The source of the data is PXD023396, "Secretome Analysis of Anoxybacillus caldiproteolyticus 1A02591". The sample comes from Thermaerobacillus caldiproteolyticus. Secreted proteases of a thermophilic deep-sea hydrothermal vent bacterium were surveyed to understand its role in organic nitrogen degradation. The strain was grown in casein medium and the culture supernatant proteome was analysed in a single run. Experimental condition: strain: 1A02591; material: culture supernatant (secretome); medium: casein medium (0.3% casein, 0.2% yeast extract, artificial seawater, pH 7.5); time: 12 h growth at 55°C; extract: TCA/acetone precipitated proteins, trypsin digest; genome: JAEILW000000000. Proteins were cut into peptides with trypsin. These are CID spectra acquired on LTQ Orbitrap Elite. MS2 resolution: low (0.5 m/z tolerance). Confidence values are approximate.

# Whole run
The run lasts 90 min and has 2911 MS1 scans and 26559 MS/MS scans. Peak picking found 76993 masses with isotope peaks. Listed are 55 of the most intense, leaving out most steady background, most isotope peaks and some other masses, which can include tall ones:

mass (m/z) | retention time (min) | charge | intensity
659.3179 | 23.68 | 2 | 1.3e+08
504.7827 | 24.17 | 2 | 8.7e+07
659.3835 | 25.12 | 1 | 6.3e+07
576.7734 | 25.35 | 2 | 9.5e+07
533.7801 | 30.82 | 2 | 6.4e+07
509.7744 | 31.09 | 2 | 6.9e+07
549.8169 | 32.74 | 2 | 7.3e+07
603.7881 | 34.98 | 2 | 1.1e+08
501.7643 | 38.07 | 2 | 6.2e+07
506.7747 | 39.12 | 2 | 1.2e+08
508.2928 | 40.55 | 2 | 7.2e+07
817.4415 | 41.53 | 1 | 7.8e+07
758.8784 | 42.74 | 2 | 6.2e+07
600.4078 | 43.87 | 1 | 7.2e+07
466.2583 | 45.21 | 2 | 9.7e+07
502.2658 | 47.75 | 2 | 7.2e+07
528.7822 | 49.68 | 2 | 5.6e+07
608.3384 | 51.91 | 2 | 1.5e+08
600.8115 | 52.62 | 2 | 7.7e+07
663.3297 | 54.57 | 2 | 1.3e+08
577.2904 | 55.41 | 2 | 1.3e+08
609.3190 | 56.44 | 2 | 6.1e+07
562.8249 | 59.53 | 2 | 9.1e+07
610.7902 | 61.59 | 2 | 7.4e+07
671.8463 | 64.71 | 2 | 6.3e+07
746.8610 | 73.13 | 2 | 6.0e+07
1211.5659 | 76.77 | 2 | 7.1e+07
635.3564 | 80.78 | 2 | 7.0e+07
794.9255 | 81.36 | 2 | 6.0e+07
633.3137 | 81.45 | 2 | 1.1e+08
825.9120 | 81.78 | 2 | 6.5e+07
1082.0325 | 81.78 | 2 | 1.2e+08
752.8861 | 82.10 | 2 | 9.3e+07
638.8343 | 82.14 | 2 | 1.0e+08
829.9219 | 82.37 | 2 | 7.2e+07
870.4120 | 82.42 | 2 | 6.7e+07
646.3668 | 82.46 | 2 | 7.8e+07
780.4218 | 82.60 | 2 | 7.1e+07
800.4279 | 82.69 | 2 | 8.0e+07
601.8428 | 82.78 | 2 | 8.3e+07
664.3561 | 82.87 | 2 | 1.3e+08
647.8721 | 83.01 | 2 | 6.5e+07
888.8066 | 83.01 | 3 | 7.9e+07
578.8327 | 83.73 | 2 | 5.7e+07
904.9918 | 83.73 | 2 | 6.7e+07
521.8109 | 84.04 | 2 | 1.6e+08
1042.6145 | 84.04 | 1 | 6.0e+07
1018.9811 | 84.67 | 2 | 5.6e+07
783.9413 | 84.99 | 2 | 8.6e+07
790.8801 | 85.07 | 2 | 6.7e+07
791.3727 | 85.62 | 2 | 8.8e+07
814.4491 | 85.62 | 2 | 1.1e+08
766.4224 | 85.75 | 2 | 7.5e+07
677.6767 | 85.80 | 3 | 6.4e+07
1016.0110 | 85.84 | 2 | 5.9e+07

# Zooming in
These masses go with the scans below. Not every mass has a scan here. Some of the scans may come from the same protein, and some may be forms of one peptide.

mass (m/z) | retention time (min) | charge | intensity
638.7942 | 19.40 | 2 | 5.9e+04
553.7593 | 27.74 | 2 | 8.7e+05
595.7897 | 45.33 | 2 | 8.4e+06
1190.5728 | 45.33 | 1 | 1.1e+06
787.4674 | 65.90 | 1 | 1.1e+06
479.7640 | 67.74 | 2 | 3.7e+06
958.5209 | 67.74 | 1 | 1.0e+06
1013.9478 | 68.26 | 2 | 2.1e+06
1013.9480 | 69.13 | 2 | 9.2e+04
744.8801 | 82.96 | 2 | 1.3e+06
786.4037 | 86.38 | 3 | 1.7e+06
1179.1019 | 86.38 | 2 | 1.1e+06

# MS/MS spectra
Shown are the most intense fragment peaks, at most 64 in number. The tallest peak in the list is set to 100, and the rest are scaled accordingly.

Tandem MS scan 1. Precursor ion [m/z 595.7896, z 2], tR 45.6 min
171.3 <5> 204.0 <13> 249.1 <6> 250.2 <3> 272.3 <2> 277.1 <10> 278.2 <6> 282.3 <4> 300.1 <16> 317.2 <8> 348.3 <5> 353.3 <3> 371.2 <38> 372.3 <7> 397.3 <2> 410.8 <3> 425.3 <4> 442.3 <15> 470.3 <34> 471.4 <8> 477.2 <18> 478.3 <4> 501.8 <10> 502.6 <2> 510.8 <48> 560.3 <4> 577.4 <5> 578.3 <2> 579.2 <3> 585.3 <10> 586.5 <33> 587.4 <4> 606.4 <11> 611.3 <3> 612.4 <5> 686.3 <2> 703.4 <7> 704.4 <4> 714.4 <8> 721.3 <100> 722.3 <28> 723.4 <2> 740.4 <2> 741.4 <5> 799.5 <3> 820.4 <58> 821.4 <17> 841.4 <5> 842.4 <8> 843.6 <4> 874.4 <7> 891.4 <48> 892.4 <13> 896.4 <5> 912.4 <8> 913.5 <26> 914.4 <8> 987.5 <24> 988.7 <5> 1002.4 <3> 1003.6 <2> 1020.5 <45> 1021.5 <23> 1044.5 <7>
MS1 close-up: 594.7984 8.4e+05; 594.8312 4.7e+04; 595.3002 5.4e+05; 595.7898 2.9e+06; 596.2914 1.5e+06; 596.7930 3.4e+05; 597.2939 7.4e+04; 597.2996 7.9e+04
Top hit: AVEAVDEC[+57.0215]LGK
Probability correct: 99%
Protein: 2,3-bisphosphoglycerate-independent phosphoglycerate mutase (gpmI, A0A7W0C0R1, Thermaerobacillus caldiproteolyticus)
Fragment matches: 204.0 is y2 +GK, 317.2 is y3 +L, 477.2 is y4 +C[+57.0215], 606.4 is y5 +E, 721.3 is y6 +D, 820.4 is y7 +V, 410.8 is y7++, 891.4 is y8 +A, 1020.5 is y9 +E, 510.8 is y9++, 560.3 is y10++ +V, 300.1 is b3 +AVE, 371.2 is b4 +A, 470.3 is b5 +V, 585.3 is b6 +D, 714.4 is b7 +E, 987.5 is b9 +C[+57.0215]L, 1044.5 is b10 +G, 703.4 is y6-H2O, 1002.4 is y9-H2O, 501.8 is y9-H2O++, 282.3 is b3-H2O, 353.3 is b4-H2O, 442.3 is a5, 586.5 is parent-H2O++, 372.3 is b4 M+1, 471.4 is b5 M+1, 478.3 is y4 M+1, 704.4 is y6-H2O M+1, 722.3 is y6 M+1, 821.4 is y7 M+1, 892.4 is y8 M+1, 988.7 is b9 M+1, 1003.6 is y9-H2O M+1, 1021.5 is y9 M+1

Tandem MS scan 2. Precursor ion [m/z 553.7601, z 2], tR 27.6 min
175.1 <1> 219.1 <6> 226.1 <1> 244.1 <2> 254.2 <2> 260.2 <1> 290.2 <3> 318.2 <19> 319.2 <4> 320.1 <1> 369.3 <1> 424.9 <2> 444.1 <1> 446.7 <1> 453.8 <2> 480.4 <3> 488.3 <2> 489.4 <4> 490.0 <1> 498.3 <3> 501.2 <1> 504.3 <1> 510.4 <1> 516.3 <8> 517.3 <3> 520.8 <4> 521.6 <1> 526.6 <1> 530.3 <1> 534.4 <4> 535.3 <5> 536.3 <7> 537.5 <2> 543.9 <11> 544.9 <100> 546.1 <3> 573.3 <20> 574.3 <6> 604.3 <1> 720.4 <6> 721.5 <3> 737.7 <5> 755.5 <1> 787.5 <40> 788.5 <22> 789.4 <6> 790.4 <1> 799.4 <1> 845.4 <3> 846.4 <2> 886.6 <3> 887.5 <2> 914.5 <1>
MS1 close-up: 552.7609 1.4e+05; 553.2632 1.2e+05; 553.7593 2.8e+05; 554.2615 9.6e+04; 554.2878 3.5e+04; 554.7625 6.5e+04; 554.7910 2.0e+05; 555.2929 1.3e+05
Top hit: EEKFPGEDR
Probability correct: 95%
Protein: 2,3-bisphosphoglycerate-independent phosphoglycerate mutase (gpmI, A0A7W0C0R1, Thermaerobacillus caldiproteolyticus)
Fragment matches: 290.2 is y2 +DR, 573.3 is y5 +PGE, 720.4 is y6 +F, 489.4 is y8++ +EK, 534.4 is b4, 516.3 is b4-H2O, 544.9 is parent-H2O++, 574.3 is y5 M+1, 721.5 is y6 M+1

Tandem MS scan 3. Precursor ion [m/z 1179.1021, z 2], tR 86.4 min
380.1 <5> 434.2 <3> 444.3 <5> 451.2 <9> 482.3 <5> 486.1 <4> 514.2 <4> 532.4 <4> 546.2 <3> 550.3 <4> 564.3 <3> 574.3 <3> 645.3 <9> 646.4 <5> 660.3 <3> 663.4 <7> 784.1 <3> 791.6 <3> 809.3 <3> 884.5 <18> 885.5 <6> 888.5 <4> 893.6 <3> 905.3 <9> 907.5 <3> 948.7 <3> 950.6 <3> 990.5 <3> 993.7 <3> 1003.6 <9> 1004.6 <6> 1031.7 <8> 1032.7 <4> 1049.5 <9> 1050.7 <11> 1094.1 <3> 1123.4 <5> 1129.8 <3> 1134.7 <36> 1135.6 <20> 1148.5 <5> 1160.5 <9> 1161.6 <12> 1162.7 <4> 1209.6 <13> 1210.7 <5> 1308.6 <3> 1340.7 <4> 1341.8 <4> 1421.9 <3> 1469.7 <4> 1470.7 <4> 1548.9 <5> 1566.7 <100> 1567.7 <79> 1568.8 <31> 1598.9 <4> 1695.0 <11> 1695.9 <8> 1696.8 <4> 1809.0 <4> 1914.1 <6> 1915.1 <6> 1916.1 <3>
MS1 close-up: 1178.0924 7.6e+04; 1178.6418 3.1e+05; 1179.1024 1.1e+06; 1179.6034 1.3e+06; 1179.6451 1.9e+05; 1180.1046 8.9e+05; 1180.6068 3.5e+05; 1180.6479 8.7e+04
Top hit: VATYDLKPEMSAYEVTDALLK
Probability correct: 99%
Protein: 2,3-bisphosphoglycerate-independent phosphoglycerate mutase (gpmI, A0A7W0C0R1, Thermaerobacillus caldiproteolyticus)
Fragment matches: 444.3 is y4, 660.3 is y6 +TD, 1209.6 is y11, 1340.7 is y12 +M, 1566.7 is y14 +PE, 784.1 is y14++, 1695.0 is y15 +K, 1094.1 is y19++, 1129.8 is y20++ +A, 550.3 is b5, 663.4 is b6 +L, 791.6 is b7 +K, 1148.5 is b10 +PEM, 1598.9 is b14, 1914.1 is b17 +VTD, 1049.5 is b19++ +AL, 1548.9 is y14-H2O, 532.4 is b5-H2O, 645.3 is b6-H2O, 646.4 is b6-H2O M+1, 1210.7 is y11 M+1, 1341.8 is y12 M+1, 1567.7 is y14 M+1, 1695.9 is y15 M+1, 1915.1 is b17 M+1

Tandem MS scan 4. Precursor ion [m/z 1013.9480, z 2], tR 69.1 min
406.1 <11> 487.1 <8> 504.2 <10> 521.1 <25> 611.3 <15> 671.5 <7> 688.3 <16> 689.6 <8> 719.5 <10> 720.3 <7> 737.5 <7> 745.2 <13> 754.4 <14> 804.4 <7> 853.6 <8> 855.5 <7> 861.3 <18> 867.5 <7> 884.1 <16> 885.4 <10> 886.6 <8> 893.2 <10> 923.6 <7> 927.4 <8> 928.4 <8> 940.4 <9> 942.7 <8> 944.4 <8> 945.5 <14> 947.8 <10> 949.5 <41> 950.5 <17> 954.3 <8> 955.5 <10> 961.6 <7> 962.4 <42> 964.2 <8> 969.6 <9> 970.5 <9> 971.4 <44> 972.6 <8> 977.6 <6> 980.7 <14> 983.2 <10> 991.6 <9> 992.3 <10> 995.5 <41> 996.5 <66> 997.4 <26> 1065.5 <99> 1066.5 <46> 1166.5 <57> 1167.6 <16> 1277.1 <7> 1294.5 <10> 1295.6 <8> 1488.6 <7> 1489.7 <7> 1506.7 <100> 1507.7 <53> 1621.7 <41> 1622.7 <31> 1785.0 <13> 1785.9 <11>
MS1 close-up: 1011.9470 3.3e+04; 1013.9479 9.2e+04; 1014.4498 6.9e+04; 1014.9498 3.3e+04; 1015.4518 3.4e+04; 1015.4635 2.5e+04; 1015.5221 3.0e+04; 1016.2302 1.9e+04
Top hit: NQYDPDQTPDEIYEATK
Probability correct: 99%
Protein: Osmoprotectant transport system substrate-binding protein (HNR31_003633, A0A7V9ZAD5, Thermaerobacillus caldiproteolyticus)
Fragment matches: 611.3 is y5, 853.6 is y7 +EI, 1065.5 is y9 +PD, 1166.5 is y10 +T, 1294.5 is y11 +Q, 1506.7 is y13 +PD, 1621.7 is y14 +D, 893.2 is y15++ +Y, 406.1 is b3 +NQY, 521.1 is b4 +D, 861.3 is b7 +PDQ, 962.4 is b8 +T, 1488.6 is y13-H2O, 1489.7 is y13-NH3, 884.1 is y15-H2O++, 504.2 is b4-NH3, 944.4 is b8-H2O, 1066.5 is y9 M+1, 1167.6 is y10 M+1, 1295.6 is y11 M+1, 1507.7 is y13 M+1, 1622.7 is y14 M+1

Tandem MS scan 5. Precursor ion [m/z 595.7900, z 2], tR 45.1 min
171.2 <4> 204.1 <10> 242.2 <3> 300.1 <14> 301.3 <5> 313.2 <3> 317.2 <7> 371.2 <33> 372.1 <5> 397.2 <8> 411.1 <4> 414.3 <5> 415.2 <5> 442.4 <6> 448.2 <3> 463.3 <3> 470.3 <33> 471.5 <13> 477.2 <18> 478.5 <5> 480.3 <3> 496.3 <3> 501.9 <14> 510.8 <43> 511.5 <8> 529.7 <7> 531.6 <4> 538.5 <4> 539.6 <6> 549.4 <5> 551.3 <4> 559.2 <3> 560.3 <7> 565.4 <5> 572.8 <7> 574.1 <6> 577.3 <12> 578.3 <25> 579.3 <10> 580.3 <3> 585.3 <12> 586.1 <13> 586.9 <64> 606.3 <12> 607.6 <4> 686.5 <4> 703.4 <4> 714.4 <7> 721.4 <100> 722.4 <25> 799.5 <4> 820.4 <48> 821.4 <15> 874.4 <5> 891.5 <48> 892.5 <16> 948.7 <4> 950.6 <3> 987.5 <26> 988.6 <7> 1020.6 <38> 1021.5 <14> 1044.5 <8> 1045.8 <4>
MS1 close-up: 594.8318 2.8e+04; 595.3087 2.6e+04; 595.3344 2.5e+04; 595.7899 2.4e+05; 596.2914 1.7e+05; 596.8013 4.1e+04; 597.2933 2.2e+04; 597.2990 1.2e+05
Same precursor as scan 1. Shared peaks include that scan's y4, y5, y6, y7, y8, y9, y9++ and y10++.
Top hit: AVEAVDEC[+57.0215]LGK
Probability correct: 99%
Protein: 2,3-bisphosphoglycerate-independent phosphoglycerate mutase (gpmI, A0A7W0C0R1, Thermaerobacillus caldiproteolyticus)
Fragment matches: 204.1 is y2 +GK, 317.2 is y3 +L, 477.2 is y4 +C[+57.0215], 606.3 is y5 +E, 721.4 is y6 +D, 820.4 is y7 +V, 891.5 is y8 +A, 1020.6 is y9 +E, 510.8 is y9++, 560.3 is y10++ +V, 171.2 is b2 +AV, 300.1 is b3 +E, 371.2 is b4 +A, 470.3 is b5 +V, 585.3 is b6 +D, 714.4 is b7 +E, 987.5 is b9 +C[+57.0215]L, 1044.5 is b10 +G, 703.4 is y6-H2O, 501.9 is y9-H2O++, 586.9 is parent-H2O++, 372.1 is b4 M+1, 722.4 is y6 M+1, 821.4 is y7 M+1, 892.5 is y8 M+1, 988.6 is b9 M+1, 1021.5 is y9 M+1

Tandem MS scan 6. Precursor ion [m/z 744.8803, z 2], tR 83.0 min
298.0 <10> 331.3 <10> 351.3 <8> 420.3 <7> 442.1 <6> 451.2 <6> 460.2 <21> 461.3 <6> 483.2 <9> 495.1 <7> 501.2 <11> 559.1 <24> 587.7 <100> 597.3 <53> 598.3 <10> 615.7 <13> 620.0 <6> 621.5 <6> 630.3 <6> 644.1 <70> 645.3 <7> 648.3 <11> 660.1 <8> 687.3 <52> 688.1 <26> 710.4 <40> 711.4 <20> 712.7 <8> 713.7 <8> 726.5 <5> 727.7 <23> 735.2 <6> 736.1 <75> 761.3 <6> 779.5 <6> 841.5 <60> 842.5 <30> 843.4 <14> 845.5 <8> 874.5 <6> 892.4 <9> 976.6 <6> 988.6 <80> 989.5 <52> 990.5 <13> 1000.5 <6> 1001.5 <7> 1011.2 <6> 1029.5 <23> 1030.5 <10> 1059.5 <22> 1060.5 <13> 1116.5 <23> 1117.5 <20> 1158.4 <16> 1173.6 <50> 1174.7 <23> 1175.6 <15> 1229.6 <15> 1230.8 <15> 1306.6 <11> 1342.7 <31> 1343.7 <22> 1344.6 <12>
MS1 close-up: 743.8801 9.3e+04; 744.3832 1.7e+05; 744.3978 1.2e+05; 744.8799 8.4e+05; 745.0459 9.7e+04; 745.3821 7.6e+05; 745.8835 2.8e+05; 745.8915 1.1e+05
Top hit: DSLGGAFMLHEAIK
Probability correct: 99%
Protein: Osmoprotectant transport system substrate-binding protein (HNR31_003633, A0A7V9ZAD5, Thermaerobacillus caldiproteolyticus)
Fragment matches: 331.3 is y3 +AIK, 460.2 is y4 +E, 597.3 is y5 +H, 710.4 is y6 +L, 841.5 is y7 +M, 988.6 is y8 +F, 1059.5 is y9 +A, 1116.5 is y10 +G, 559.1 is y10++, 1173.6 is y11 +G, 587.7 is y11++, 644.1 is y12++ +L, 687.3 is y13++ +S, 501.2 is b6, 648.3 is b7 +F, 779.5 is b8 +M, 892.4 is b9 +L, 1029.5 is b10 +H, 1158.4 is b11 +E, 1229.6 is b12 +A, 1342.7 is b13 +I, 298.0 is b3-H2O, 483.2 is b6-H2O, 630.3 is b7-H2O, 761.3 is b8-H2O, 874.5 is b9-H2O, 1001.5 is a10, 736.1 is parent-H2O++, 461.3 is y4 M+1, 598.3 is y5 M+1, 711.4 is y6 M+1, 842.5 is y7 M+1, 989.5 is y8 M+1, 1030.5 is b10 M+1, 1060.5 is y9 M+1, 1117.5 is y10 M+1, 1174.7 is y11 M+1, 1343.7 is b13 M+1

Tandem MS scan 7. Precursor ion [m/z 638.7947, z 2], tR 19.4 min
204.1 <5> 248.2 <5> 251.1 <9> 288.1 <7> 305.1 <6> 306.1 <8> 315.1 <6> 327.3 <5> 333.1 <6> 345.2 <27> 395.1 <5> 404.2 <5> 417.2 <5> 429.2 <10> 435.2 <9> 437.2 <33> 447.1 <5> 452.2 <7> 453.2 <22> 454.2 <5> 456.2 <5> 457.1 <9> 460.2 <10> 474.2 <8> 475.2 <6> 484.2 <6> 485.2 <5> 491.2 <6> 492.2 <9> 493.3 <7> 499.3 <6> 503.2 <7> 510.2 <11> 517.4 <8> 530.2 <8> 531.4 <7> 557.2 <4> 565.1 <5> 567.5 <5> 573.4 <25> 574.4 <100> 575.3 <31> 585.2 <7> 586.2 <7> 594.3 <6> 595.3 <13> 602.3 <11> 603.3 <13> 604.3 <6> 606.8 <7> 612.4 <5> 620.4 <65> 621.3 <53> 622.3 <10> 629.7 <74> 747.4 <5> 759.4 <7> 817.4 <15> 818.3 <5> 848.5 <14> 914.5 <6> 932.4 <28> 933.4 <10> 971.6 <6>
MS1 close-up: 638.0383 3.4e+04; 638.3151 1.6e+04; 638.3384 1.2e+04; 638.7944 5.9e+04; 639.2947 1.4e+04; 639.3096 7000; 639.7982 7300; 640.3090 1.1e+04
Top hit: YGAHTTADDPTK
Probability correct: 98%
Protein: Pyruvate dehydrogenase E1 component subunit alpha (HNR31_001959, A0A7W0C055, Thermaerobacillus caldiproteolyticus)
Fragment matches: 248.2 is y2 +TK, 345.2 is y3 +P, 460.2 is y4 +D, 575.3 is y5 +D, 747.4 is y7 +TA, 848.5 is y8 +T, 429.2 is b4, 530.2 is b5 +T, 817.4 is b8 +TAD, 932.4 is b9 +D, 327.3 is y3-H2O, 629.7 is parent-H2O++, 818.3 is b8 M+1, 933.4 is b9 M+1

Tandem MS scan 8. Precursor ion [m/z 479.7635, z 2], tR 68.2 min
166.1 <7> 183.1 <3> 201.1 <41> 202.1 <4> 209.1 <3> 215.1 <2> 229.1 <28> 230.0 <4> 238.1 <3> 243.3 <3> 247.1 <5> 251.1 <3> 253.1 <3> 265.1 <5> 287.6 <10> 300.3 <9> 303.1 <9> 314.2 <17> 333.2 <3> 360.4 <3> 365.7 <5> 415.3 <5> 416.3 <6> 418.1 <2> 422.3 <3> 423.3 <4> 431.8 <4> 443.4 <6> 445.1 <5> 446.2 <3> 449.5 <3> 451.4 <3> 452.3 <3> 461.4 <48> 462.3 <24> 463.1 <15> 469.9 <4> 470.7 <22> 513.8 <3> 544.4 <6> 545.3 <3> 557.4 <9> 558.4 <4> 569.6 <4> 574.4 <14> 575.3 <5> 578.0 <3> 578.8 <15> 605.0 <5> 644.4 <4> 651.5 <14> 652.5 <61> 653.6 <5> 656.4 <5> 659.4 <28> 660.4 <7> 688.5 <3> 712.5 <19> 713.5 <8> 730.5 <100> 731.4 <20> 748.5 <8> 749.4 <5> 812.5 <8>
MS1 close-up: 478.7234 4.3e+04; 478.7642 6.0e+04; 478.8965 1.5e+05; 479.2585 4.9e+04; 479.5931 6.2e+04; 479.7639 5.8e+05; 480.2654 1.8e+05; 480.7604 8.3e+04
Top hit: DLADQLGVK
Probability correct: 99%
Protein: Osmoprotectant transport system substrate-binding protein (HNR31_003633, A0A7V9ZAD5, Thermaerobacillus caldiproteolyticus)
Fragment matches: 303.1 is y3 +GVK, 416.3 is y4 +L, 544.4 is y5 +Q, 659.4 is y6 +D, 730.5 is y7 +A, 229.1 is b2 +DL, 300.3 is b3 +A, 415.3 is b4 +D, 656.4 is b6 +QL, 812.5 is b8 +GV, 712.5 is y7-H2O, 201.1 is a2, 470.7 is parent-H2O++, 660.4 is y6 M+1, 731.4 is y7 M+1

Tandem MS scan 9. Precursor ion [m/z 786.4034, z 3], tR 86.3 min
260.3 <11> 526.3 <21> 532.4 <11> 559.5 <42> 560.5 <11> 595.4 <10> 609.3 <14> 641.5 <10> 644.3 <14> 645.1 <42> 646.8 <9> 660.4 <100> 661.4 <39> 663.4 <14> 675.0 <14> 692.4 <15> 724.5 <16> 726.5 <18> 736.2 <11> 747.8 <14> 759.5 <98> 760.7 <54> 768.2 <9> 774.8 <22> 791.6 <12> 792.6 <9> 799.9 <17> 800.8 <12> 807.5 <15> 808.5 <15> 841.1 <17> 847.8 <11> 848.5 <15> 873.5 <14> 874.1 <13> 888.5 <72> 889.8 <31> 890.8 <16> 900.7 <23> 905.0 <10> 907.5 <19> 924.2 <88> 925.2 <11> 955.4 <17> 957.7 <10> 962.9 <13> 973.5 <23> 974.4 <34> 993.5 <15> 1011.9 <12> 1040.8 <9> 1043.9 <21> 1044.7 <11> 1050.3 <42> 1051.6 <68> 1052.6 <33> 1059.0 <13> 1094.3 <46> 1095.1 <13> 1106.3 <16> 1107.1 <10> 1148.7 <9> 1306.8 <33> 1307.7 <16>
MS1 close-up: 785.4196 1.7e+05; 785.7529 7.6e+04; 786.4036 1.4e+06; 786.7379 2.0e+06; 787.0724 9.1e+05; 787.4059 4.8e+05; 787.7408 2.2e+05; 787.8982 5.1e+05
Same neutral mass as scan 3, at another charge and at about the same time. Shared peaks include scan 3's b6, b10, y6 and y19++.
Top hit: VATYDLKPEMSAYEVTDALLK
Probability correct: 99%
Protein: 2,3-bisphosphoglycerate-independent phosphoglycerate mutase (gpmI, A0A7W0C0R1, Thermaerobacillus caldiproteolyticus)
Fragment matches: 260.3 is y2 +LK, 559.5 is y5 +DAL, 660.4 is y6 +T, 759.5 is y7 +V, 1051.6 is y9 +YE, 526.3 is y9++, 1094.3 is y19++, 663.4 is b6, 1148.7 is b10, 799.9 is b14++, 957.7 is b17++ +VTD, 993.5 is b18++ +A, 1106.3 is b20++ +LL, 532.4 is b5-H2O, 1040.8 is b19-H2O++, 726.5 is b13-H2O++ or y13-H2O++, 888.5 is y8 or b8, 560.5 is y5 M+1, 661.4 is y6 M+1, 760.7 is y7 M+1, 1052.6 is y9 M+1

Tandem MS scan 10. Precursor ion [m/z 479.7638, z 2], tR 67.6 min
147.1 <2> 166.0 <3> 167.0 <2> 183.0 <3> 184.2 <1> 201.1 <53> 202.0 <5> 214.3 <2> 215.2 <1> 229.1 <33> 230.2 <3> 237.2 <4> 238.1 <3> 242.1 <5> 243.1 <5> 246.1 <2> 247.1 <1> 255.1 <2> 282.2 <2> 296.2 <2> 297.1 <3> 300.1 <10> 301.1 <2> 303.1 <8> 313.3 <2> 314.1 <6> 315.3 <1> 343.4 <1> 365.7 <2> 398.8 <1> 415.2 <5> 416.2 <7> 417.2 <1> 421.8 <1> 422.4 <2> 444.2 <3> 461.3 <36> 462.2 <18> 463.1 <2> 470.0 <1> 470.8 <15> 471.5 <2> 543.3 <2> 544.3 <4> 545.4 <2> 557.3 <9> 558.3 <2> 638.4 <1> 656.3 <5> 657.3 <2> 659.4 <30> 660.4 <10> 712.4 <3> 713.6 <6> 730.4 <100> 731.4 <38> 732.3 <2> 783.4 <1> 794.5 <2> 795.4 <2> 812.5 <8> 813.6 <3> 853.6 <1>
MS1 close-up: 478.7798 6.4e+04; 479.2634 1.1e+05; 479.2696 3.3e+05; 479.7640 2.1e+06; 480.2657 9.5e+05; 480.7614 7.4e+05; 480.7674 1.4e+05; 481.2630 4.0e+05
Same precursor as scan 8. Recurring here: that scan's b4, b6, b8, y3, y4, y5, y6 and y7.
Top hit: DLADQLGVK
Probability correct: 99%
Protein: Osmoprotectant transport system substrate-binding protein (HNR31_003633, A0A7V9ZAD5, Thermaerobacillus caldiproteolyticus)
Fragment matches: 147.1 is y1 +K, 246.1 is y2 +V, 303.1 is y3 +G, 416.2 is y4 +L, 544.3 is y5 +Q, 659.4 is y6 +D, 730.4 is y7 +A, 365.7 is y7++, 229.1 is b2 +DL, 300.1 is b3 +A, 415.2 is b4 +D, 656.3 is b6 +QL, 812.5 is b8 +GV, 712.4 is y7-H2O, 282.2 is b3-H2O, 794.5 is b8-H2O, 201.1 is a2, 470.8 is parent-H2O++, 417.2 is y4 M+1, 657.3 is b6 M+1, 660.4 is y6 M+1, 731.4 is y7 M+1, 813.6 is b8 M+1

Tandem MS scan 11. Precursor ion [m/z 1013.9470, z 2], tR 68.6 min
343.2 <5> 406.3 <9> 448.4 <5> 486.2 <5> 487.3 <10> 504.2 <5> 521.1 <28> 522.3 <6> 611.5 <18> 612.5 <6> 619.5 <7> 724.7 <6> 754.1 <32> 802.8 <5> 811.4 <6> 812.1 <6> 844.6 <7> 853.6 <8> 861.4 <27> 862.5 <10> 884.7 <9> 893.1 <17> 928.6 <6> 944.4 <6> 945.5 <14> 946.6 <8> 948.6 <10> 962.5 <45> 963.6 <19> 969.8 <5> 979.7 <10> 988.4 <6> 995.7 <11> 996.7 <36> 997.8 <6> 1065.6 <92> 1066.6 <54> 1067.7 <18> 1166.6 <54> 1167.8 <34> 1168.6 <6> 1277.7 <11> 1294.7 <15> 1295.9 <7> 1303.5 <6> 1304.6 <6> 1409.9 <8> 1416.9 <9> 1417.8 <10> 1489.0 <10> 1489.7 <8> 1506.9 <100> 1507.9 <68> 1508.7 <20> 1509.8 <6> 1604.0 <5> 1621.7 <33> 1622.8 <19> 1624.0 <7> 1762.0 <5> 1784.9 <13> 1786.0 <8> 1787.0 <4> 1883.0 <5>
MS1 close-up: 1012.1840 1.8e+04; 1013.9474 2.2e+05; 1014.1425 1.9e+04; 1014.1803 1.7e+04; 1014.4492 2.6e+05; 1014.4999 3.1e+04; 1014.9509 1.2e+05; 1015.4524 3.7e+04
Same precursor as scan 4. Recurring here: scan 4's y5, y7, y9, y10, y11, y13, y14 and y15++.
Top hit: NQYDPDQTPDEIYEATK
Probability correct: 99%
Protein: Osmoprotectant transport system substrate-binding protein (HNR31_003633, A0A7V9ZAD5, Thermaerobacillus caldiproteolyticus)
Fragment matches: 448.4 is y4, 611.5 is y5 +Y, 853.6 is y7 +EI, 1065.6 is y9 +PD, 1166.6 is y10 +T, 1294.7 is y11 +Q, 1506.9 is y13 +PD, 754.1 is y13++, 1621.7 is y14 +D, 811.4 is y14++, 1784.9 is y15 +Y, 893.1 is y15++, 406.3 is b3 +NQY, 521.1 is b4 +D, 861.4 is b7 +PDQ, 962.5 is b8 +T, 1303.5 is b11 +PDE, 1277.7 is y11-NH3, 504.2 is b4-NH3, 944.4 is b8-H2O, 945.5 is b8-NH3, 522.3 is b4 M+1, 612.5 is y5 M+1, 862.5 is b7 M+1, 946.6 is b8-NH3 M+1, 963.6 is b8 M+1, 1066.6 is y9 M+1, 1167.8 is y10 M+1, 1295.9 is y11 M+1, 1304.6 is b11 M+1, 1507.9 is y13 M+1, 1622.8 is y14 M+1, 1786.0 is y15 M+1

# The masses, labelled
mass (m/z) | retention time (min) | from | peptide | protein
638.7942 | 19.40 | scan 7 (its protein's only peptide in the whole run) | YGAHTTADDPTK | Pyruvate dehydrogenase E1 component subunit alpha (A0A7W0C055) (rests on one peptide)
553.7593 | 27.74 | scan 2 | EEKFPGEDR | gpmI
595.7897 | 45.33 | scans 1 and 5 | AVEAVDEC[+57.0215]LGK | gpmI
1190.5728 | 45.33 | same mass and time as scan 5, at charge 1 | AVEAVDEC[+57.0215]LGK | gpmI
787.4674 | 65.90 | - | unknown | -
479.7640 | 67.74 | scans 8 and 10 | DLADQLGVK | Osmoprotectant transport system substrate-binding protein (A0A7V9ZAD5)
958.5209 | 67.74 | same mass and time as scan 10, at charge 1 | DLADQLGVK | Osmoprotectant transport system substrate-binding protein (A0A7V9ZAD5)
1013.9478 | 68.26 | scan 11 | NQYDPDQTPDEIYEATK | Osmoprotectant transport system substrate-binding protein (A0A7V9ZAD5)
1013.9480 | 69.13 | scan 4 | NQYDPDQTPDEIYEATK | Osmoprotectant transport system substrate-binding protein (A0A7V9ZAD5)
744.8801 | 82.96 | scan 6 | DSLGGAFMLHEAIK | Osmoprotectant transport system substrate-binding protein (A0A7V9ZAD5)
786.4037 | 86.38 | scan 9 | VATYDLKPEMSAYEVTDALLK | gpmI
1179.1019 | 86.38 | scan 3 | VATYDLKPEMSAYEVTDALLK | gpmI

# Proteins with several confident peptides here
- Scans 1, 2, 3, 5 and 9: 3 peptides of 2,3-bisphosphoglycerate-independent phosphoglycerate mutase (gpmI, A0A7W0C0R1, Thermaerobacillus caldiproteolyticus). These scans cover residues 349-357, 365-385 and 417-427 of its 511 residues.
- Scans 4, 6, 8, 10 and 11: 3 peptides of Osmoprotectant transport system substrate-binding protein (HNR31_003633, A0A7V9ZAD5, Thermaerobacillus caldiproteolyticus). These scans cover residues 64-77, 98-114 and 142-150 of its 300 residues.